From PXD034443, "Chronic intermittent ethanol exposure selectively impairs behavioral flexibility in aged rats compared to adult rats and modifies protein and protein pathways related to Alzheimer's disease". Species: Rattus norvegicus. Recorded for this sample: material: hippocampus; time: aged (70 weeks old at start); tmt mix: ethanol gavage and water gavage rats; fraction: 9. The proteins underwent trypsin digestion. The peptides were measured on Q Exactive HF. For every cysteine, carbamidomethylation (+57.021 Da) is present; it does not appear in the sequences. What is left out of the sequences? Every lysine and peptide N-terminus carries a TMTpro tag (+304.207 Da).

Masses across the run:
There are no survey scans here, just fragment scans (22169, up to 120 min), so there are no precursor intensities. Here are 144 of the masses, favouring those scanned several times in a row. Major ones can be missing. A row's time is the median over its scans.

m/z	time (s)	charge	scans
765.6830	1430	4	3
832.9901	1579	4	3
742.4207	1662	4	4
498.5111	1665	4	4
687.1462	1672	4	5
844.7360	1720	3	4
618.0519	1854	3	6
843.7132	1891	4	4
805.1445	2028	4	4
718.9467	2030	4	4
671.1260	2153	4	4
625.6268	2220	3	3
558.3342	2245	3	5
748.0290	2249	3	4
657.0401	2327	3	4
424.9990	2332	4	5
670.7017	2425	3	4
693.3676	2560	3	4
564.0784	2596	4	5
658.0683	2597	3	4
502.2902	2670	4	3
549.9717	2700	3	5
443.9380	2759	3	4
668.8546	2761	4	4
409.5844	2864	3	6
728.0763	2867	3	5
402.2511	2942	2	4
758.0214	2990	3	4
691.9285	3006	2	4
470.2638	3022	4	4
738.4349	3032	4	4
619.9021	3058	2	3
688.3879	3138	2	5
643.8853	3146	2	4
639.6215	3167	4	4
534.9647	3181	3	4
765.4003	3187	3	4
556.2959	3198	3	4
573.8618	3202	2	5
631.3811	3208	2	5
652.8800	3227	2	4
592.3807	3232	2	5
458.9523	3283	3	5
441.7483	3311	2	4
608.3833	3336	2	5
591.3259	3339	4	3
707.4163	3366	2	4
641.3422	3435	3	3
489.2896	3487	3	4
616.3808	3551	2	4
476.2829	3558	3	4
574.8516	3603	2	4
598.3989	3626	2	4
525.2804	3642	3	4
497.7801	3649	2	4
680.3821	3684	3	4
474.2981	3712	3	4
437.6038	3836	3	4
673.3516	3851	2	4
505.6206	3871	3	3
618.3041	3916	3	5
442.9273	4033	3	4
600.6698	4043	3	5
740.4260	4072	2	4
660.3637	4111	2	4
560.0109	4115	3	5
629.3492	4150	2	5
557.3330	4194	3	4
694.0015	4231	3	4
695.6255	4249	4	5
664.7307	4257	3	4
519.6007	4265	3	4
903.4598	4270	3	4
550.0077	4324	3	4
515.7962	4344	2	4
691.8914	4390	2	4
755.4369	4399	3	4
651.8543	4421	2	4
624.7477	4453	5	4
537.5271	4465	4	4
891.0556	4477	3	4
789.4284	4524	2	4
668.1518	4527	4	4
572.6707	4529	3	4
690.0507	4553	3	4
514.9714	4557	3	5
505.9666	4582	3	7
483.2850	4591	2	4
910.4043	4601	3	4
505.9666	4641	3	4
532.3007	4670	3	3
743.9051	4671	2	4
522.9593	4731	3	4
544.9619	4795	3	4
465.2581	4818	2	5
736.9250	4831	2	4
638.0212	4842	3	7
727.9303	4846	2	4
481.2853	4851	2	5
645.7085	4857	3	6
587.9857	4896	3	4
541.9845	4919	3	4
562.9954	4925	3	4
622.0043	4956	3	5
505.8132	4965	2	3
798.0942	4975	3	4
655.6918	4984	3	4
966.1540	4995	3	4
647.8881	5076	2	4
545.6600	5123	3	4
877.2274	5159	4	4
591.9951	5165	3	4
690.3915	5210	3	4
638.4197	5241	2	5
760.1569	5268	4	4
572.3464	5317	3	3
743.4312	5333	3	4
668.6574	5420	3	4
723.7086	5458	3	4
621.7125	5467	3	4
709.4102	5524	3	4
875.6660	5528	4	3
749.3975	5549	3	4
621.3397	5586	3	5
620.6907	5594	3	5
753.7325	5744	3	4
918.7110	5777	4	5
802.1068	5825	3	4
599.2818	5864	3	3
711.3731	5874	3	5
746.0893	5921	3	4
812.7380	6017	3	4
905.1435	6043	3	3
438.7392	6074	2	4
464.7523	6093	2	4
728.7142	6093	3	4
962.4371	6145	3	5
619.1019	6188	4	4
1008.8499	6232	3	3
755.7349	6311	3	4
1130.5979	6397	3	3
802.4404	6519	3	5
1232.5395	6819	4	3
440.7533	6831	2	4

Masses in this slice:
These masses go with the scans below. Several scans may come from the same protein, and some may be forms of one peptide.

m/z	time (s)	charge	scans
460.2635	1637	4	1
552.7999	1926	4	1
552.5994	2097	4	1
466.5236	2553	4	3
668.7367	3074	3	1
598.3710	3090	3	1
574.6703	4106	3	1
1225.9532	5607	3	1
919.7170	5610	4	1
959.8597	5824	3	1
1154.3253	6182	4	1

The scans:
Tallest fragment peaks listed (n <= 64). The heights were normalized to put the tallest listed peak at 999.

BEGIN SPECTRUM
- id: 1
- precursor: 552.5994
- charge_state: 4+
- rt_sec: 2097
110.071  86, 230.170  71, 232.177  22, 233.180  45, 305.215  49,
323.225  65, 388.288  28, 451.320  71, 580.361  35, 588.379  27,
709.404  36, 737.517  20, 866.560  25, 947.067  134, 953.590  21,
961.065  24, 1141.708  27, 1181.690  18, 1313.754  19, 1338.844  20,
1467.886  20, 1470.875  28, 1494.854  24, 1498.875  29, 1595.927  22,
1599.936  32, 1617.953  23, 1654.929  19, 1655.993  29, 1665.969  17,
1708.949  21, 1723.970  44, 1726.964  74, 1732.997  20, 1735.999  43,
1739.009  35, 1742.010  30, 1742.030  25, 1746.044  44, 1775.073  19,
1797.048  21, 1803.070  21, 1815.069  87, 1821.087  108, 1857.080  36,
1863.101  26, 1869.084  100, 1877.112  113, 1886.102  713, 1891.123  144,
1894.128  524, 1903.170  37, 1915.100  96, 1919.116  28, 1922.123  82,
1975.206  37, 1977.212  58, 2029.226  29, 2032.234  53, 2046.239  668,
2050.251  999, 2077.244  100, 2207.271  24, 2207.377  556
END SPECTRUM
Fragment annotation: 451.32 = y1, 580.36 = y2, 709.40 = y3, 1141.71 = y4, 1470.88 = y7, 737.52 = b1, 866.56 = b2, 953.59 = b3, 2207.38 = prec, 305.22 = intact tag
Peptide: KESIKEEK
Estimated probability: 0.90
Source protein: Translocation protein SEC62 (Sec62, Q7TP42)

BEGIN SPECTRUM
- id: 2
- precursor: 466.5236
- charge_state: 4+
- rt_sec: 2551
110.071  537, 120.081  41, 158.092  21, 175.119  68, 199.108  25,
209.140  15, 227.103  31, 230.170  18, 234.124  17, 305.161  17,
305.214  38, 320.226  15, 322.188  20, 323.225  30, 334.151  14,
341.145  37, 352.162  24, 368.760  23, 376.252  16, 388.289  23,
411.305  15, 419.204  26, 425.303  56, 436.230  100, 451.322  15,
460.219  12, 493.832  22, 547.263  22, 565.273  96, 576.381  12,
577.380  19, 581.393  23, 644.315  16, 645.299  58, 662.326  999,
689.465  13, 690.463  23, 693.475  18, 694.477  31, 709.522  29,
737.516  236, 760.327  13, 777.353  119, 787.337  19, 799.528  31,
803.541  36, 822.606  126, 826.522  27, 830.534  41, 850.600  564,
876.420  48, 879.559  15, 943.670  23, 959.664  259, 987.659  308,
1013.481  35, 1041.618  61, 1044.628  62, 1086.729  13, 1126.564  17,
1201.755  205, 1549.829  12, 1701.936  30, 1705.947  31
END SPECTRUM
Fragment annotation: 175.12 = y1, 322.19 = y2, 1013.48 = y7, 1126.56 = y8, 737.52 = b1, 850.60 = b2, 158.09 = y1-NH3, 305.16 = y2-NH3, 709.52 = a1, 822.61 = a2, 120.08 = imm(F), 305.21 = intact tag
Peptide: KLQERDYFR
Estimated probability: 0.60
Source protein: Endoplasmic reticulum oxidoreductase 1 beta (Ero1b, A0A8I6A3H1), if the peptide is right

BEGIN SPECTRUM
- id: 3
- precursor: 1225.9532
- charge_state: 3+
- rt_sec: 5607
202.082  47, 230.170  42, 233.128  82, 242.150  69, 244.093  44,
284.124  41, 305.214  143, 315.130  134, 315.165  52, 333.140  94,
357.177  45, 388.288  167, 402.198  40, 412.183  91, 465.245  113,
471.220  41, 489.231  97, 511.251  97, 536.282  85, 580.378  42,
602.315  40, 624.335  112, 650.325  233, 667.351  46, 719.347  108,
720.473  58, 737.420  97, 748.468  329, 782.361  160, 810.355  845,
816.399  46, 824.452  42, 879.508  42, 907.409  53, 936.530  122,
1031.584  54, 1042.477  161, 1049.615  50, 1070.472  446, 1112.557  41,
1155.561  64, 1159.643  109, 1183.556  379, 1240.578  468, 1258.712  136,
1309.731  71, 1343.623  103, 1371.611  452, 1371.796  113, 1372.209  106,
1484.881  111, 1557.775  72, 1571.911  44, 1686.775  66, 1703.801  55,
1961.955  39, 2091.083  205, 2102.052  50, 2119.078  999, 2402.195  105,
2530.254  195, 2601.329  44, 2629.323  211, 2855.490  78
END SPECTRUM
Fragment annotation: 333.14 = y3, 1557.78 = y15, 465.25 = b1, 536.28 = b2, 650.33 = b3, 810.36 = b4, 907.41 = b5, 1070.47 = b6, 1183.56 = b7, 1240.58 = b8, 1371.61 = b9, 1686.78 = b12, 2119.08 = b13, 2402.20 = b16, 2530.25 = b17, 2629.32 = b18, 2855.49 = b20, 315.13 = y3-H2O, 2102.05 = b13-NH3, 782.36 = a4, 1042.48 = a6, 1155.56 = a7, 1343.62 = a9, 2091.08 = a13, 2601.33 = a18, 202.08 = SN internal, 242.15 = LQ internal, 244.09 = QD internal, 284.12 = PGE internal, 315.17 = SNL internal, 357.18 = EQV internal, 402.20 = SSNL internal, 412.18 = PGEQ internal, 471.22 = NLQD internal, 511.25 = PGEQV internal, 580.38 = FK internal, 624.34 = PGEQVL internal, 748.47 = PAFK internal, 305.21 = intact tag
Peptide: CANCPYLGMPAFKPGEQVLLSSSNLQDA
Estimated probability: 0.99
Source protein: Anamorsin (Ciapin1, Q5XID1)

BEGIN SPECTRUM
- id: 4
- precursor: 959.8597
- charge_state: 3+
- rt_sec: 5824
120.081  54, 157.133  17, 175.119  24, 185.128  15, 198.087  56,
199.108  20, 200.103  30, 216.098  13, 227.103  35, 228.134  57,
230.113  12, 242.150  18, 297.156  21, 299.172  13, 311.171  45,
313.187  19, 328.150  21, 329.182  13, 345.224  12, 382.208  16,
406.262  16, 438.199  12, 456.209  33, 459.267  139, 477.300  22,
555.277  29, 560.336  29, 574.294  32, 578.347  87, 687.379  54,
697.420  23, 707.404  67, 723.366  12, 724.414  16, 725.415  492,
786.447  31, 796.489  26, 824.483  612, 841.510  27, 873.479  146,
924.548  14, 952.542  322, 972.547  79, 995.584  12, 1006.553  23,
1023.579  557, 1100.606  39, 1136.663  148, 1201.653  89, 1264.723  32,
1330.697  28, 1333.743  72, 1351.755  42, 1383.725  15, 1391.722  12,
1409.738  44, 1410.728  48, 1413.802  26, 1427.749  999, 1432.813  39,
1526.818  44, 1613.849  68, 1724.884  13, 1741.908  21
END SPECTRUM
Fragment annotation: none made
Peptide: none found

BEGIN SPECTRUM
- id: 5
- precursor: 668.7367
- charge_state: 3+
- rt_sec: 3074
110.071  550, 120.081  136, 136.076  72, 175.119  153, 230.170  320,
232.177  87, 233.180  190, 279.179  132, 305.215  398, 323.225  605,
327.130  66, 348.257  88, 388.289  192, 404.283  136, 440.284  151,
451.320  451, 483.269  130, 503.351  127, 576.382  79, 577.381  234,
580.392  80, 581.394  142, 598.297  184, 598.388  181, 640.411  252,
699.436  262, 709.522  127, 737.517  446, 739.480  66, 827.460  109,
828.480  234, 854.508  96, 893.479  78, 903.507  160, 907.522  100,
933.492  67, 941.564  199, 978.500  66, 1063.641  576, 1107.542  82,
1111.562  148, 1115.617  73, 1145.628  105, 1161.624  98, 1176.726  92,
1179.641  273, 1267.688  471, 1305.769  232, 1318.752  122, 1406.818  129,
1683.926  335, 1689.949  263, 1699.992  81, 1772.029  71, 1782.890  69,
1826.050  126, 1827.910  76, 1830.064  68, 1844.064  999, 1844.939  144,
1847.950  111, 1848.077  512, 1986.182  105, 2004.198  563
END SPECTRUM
Fragment annotation: 451.32 = y1, 598.39 = y2, 699.44 = y3, 828.48 = y4, 941.56 = y5, 1267.69 = y8, 737.52 = b1, 1063.64 = b4, 1176.73 = b5, 1305.77 = b6, 1406.82 = b7, 709.52 = a1, 2004.20 = prec, 327.13 = PND internal, 120.08 = imm(F), 305.22 = intact tag
Peptide: KPNDIETFK
Estimated probability: 0.99
Source protein: Leucine-rich glioma-inactivated protein 1 (Lgi1, Q8K4Y5)

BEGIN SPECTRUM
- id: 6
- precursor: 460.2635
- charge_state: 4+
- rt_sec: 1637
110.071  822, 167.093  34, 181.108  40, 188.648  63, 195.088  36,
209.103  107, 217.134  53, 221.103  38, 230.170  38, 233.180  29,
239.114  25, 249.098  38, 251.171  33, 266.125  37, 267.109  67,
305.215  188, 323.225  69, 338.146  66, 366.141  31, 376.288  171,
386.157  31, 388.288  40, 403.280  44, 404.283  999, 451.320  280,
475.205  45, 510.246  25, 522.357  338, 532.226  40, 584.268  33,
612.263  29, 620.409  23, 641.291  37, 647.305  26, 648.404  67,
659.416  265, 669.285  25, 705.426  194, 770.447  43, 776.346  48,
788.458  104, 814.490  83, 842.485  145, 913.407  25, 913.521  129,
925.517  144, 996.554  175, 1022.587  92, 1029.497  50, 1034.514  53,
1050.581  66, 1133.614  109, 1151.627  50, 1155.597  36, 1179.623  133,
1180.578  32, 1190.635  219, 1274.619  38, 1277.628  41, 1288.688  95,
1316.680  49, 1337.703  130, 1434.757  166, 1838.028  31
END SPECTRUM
Fragment annotation: 451.32 = y1, 522.36 = y2, 659.42 = y3, 788.46 = y4, 925.52 = y5, 996.55 = y6, 1133.61 = y7, 1190.64 = y8, 1337.70 = y9, 1434.76 = y10, 404.28 = b1, 648.40 = b3, 705.43 = b4, 842.49 = b5, 913.52 = b6, 1050.58 = b7, 1179.62 = b8, 1316.68 = b9, 770.45 = y4-H2O, 376.29 = a1, 620.41 = a3, 814.49 = a5, 1022.59 = a7, 1151.63 = a8, 1288.69 = a9, 1838.03 = prec, 167.09 = GH-CO internal, 181.11 = HA-CO internal, 195.09 = GH internal, 209.10 = HA internal, 239.11 = HE-CO internal, 249.10 = HE-H2O internal, 266.13 = GHA internal, 267.11 = HE internal, 338.15 = AHE internal, 475.21 = HAHE internal, 510.25 = PFGHA internal, 647.31 = PFGHAH internal, 110.07 = imm(H), 305.22 = intact tag
Peptide: VPFGHAHEHAK
Estimated probability: 0.99
Source protein: Armadillo repeat-containing protein 6 (Armc6, A0A9K3Y7P0)

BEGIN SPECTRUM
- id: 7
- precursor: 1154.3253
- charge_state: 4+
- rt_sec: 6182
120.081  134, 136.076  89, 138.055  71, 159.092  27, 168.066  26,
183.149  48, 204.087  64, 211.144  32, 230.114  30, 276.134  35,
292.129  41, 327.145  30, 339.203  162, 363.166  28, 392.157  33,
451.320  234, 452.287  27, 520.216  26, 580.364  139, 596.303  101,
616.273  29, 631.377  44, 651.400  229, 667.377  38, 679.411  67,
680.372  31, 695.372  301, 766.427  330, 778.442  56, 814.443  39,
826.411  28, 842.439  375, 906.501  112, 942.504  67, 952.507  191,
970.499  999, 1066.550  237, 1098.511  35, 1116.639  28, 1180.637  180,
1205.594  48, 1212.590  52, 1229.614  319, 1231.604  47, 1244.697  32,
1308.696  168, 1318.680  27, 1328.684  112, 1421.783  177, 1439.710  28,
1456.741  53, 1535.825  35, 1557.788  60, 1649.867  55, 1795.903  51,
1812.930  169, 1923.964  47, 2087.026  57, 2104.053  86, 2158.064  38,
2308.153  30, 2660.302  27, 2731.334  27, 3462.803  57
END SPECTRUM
Fragment annotation: 451.32 = y1, 580.36 = y2, 651.40 = y3, 766.43 = y4, 952.51 = y5, 1066.55 = y6, 1229.61 = y7, 1328.68 = y8, 1456.74 = y9, 1557.79 = y10, 596.30 = b3, 695.37 = b4, 842.44 = b5, 970.50 = b6, 1180.64 = b8, 1308.70 = b9, 1421.78 = b10, 1535.83 = b11, 1649.87 = b12, 1812.93 = b13, 2104.05 = b15, 1212.59 = y7-NH3, 1439.71 = y9-NH3, 1098.51 = y16-H2O++, 631.38 = b4-CH4SO, 778.44 = b5-CH4SO, 906.50 = b6-CH4SO, 1116.64 = b8-CH4SO, 1244.70 = b9-CH4SO, 1795.90 = b13-NH3, 1923.96 = b14-NH3, 2087.03 = b15-NH3, 2158.06 = b16-NH3, 667.38 = a4, 814.44 = a5, 942.50 = a6, 183.15 = PL-CO internal, 211.14 = PL internal, 230.11 = TQ internal, 276.13 = FQ internal, 292.13 = YQ internal, 339.20 = QPL internal, 363.17 = QYA internal, 392.16 = NNY internal, 452.29 = PLQI internal, 520.22 = NNYQ internal, 680.37 = PLQINN internal, 120.08 = imm(F), 136.08 = imm(Y), 159.09 = imm(W)
Peptide: GSM[+15.9949]VFQPLQINNYQYAILGSDYSFTQVYNWDAEK
Estimated probability: 0.99
Source protein: Leucine-rich glioma-inactivated protein 1 (Lgi1, Q8K4Y5)

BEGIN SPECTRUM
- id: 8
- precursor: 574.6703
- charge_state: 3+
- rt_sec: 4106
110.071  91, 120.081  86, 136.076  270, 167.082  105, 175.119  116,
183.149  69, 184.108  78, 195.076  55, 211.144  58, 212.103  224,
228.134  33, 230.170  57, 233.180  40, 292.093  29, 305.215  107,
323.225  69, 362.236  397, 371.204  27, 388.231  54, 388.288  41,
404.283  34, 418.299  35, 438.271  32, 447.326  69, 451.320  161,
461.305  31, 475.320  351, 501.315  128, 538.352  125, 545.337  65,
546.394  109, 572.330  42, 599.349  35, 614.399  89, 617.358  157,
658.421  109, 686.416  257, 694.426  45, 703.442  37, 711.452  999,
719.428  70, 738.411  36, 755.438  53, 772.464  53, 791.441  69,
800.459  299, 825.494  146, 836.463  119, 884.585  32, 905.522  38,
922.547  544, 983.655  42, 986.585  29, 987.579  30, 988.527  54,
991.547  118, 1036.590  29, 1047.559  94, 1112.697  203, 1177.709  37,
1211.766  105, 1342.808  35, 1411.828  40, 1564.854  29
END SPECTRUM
Fragment annotation: 175.12 = y1, 388.23 = y3, 501.32 = y4, 614.40 = y5, 711.45 = y6, 825.49 = y7, 922.55 = y8, 1036.59 = y9, 362.24 = b1, 686.42 = b4, 800.46 = b5, 371.20 = y3-NH3, 694.43 = y6-NH3, 905.52 = y8-NH3, 545.34 = a3, 658.42 = a4, 772.46 = a5, 183.15 = PL-CO internal, 184.11 = PN-CO internal, 211.14 = PL internal, 212.10 = PN internal, 228.13 = NL internal, 438.27 = NPLI internal, 305.22 = intact tag
Peptide: GPNLNPNPLINVR
Estimated probability: 0.99
Source protein: Transmembrane protein 259 (Tmem259, F1LPC5)

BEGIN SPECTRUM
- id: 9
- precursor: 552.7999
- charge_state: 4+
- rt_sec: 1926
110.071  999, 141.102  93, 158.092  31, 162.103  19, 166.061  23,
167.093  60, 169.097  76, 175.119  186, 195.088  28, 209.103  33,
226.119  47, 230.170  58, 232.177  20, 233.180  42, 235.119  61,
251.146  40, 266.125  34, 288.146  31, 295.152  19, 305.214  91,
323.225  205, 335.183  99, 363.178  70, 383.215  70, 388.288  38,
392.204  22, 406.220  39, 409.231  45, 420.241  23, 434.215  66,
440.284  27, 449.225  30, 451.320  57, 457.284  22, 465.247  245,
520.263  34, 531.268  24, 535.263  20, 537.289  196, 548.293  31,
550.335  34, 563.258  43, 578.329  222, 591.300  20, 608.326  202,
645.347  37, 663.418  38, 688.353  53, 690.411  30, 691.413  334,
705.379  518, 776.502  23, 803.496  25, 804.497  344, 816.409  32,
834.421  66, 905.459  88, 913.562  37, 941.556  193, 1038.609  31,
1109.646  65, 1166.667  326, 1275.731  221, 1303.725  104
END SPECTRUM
Fragment annotation: 175.12 = y1, 409.23 = y3, 537.29 = y5, 608.33 = y6, 705.38 = y7, 834.42 = y8, 905.46 = y9, 465.25 = b1, 578.33 = b2, 691.41 = b3, 804.50 = b4, 941.56 = b5, 1038.61 = b6, 1109.65 = b7, 1166.67 = b8, 1303.73 = b9, 158.09 = y1-NH3, 295.15 = y2-NH3, 392.20 = y3-NH3, 449.23 = y4-NH3, 520.26 = y5-NH3, 591.30 = y6-NH3, 688.35 = y7-NH3, 816.41 = y8-H2O, 550.34 = a2, 663.42 = a3, 776.50 = a4, 913.56 = a5, 1275.73 = a9, 548.29 = prec-H2O++++, 141.10 = PA-CO internal, 167.09 = GH-CO internal, 169.10 = PA internal, 195.09 = GH internal, 209.10 = HA internal, 226.12 = PAG internal, 235.12 = HP internal, 266.13 = AGH internal, 363.18 = HPAG internal, 434.22 = PAGHA internal, 531.27 = PAAGPH internal, 563.26 = PAGHAE internal, 110.07 = imm(H), 305.21 = intact tag
Peptide: CLLLHPAGHAEPAAGPHR
Estimated probability: 0.99
Source protein: ATPase WRNIP1 (Wrnip1, Q8CG07)

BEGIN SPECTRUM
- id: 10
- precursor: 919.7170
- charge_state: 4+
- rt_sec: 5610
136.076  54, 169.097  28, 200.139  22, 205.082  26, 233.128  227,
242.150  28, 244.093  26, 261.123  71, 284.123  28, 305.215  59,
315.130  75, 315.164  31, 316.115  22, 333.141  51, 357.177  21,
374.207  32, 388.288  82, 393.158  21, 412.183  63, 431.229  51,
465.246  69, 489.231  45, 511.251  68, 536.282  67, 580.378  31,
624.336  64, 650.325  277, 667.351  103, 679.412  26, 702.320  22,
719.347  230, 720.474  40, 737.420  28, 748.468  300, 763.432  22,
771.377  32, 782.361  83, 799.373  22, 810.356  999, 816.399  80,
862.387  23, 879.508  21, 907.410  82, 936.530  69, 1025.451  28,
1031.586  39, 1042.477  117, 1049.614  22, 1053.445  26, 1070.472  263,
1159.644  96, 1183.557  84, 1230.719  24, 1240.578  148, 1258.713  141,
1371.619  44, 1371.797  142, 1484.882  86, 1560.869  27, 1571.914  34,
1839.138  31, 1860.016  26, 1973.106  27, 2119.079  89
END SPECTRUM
Same neutral mass as scan 3, at another charge and at about the same time. Shared peaks include that scan's b4, b5, b6, b7, b8, b9, b13 and y3.
Fragment annotation: 205.08 = y2, 333.14 = y3, 465.25 = b1, 536.28 = b2, 650.33 = b3, 810.36 = b4, 907.41 = b5, 1070.47 = b6, 1183.56 = b7, 1240.58 = b8, 1371.62 = b9, 2119.08 = b13, 315.13 = y3-H2O, 316.12 = y3-NH3, 1053.45 = b6-NH3, 782.36 = a4, 1042.48 = a6, 169.10 = PA internal, 233.13 = PY-CO internal, 242.15 = LQ internal, 244.09 = QD internal, 261.12 = PY internal, 284.12 = PGE internal, 315.16 = SNL internal, 357.18 = EQV internal, 374.21 = PYL internal, 412.18 = PGEQ internal, 431.23 = PYLG internal, 511.25 = PGEQV internal, 580.38 = FK internal, 624.34 = PGEQVL internal, 748.47 = PAFK internal, 136.08 = imm(Y), 305.22 = intact tag
Peptide: CANCPYLGMPAFKPGEQVLLSSSNLQDA
Estimated probability: 0.90
Source protein: Anamorsin (Ciapin1, Q5XID1)

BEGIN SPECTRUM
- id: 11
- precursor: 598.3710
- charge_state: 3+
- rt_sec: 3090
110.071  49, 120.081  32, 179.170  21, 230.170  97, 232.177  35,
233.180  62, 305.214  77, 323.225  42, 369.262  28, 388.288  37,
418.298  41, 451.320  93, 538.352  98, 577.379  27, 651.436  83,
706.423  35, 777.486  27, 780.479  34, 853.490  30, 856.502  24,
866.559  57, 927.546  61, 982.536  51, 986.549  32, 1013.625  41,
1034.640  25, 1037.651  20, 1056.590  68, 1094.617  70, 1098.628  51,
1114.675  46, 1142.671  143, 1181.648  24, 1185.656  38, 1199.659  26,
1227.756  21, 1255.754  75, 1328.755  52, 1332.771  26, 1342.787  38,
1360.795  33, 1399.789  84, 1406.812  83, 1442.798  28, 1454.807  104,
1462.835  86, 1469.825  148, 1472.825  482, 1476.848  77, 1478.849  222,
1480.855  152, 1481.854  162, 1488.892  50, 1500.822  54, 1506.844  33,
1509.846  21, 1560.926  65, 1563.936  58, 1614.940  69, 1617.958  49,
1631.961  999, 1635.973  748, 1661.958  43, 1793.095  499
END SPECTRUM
Fragment annotation: 451.32 = y1, 538.35 = y2, 651.44 = y3, 780.48 = y4, 927.55 = y5, 1056.59 = y6, 369.26 = b1++, 866.56 = b2, 1013.63 = b3, 1142.67 = b4, 1255.75 = b5, 1342.79 = b6, 1114.68 = a4, 1227.76 = a5, 1793.10 = prec, 120.08 = imm(F), 305.21 = intact tag
Peptide: KEFELSK
Estimated probability: 0.90
Source protein: Lon protease homolog, mitochondrial (Lonp1, Q924S5)

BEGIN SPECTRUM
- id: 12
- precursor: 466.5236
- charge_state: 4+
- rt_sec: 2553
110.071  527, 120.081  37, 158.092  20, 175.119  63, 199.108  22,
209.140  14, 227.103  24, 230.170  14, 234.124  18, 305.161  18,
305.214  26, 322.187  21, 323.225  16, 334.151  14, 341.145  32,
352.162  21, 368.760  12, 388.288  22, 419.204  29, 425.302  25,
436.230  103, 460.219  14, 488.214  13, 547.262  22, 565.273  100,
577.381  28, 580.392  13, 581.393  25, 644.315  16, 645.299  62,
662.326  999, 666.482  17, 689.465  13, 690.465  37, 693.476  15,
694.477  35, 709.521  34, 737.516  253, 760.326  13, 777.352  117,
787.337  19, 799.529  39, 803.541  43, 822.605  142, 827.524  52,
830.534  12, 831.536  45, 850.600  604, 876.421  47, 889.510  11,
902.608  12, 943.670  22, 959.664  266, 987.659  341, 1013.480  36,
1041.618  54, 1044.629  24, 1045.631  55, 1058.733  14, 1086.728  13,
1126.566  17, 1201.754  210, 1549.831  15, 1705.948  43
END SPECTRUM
Fragment annotation: 175.12 = y1, 322.19 = y2, 1013.48 = y7, 1126.57 = y8, 737.52 = b1, 850.60 = b2, 158.09 = y1-NH3, 305.16 = y2-NH3, 709.52 = a1, 822.61 = a2, 120.08 = imm(F), 305.21 = intact tag
Peptide: KLQERDYFR
Estimated probability: 0.55
Source protein: Endoplasmic reticulum oxidoreductase 1 beta (Ero1b, A0A8I6A3H1), if the peptide is right

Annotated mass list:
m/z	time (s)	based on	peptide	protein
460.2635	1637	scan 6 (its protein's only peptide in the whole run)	VPFGHAHEHAK	Armc6 (rests on one peptide)
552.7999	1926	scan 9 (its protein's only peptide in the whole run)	CLLLHPAGHAEPAAGPHR	Wrnip1 (rests on one peptide)
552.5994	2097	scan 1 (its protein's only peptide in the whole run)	KESIKEEK	Sec62 (rests on one peptide)
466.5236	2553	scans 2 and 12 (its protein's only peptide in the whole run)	KLQERDYFR (uncertain)	Ero1b, if the peptide is right (rests on one peptide)
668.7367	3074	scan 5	KPNDIETFK	Lgi1
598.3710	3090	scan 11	KEFELSK	Lonp1
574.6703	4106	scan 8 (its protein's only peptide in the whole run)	GPNLNPNPLINVR	Tmem259 (rests on one peptide)
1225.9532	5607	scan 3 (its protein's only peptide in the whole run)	CANCPYLGMPAFKPGEQVLLSSSNLQDA	Ciapin1 (rests on one peptide)
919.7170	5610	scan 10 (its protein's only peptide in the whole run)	CANCPYLGMPAFKPGEQVLLSSSNLQDA	Ciapin1 (rests on one peptide)
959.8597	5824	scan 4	unknown	-
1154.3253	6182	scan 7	GSM[+15.9949]VFQPLQINNYQYAILGSDYSFTQVYNWDAEK	Lgi1

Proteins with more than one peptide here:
- Scans 5 and 7: 2 peptides of Leucine-rich glioma-inactivated protein 1 (Lgi1, Q8K4Y5). These scans cover residues 331-339 and 475-508 of its 557 residues.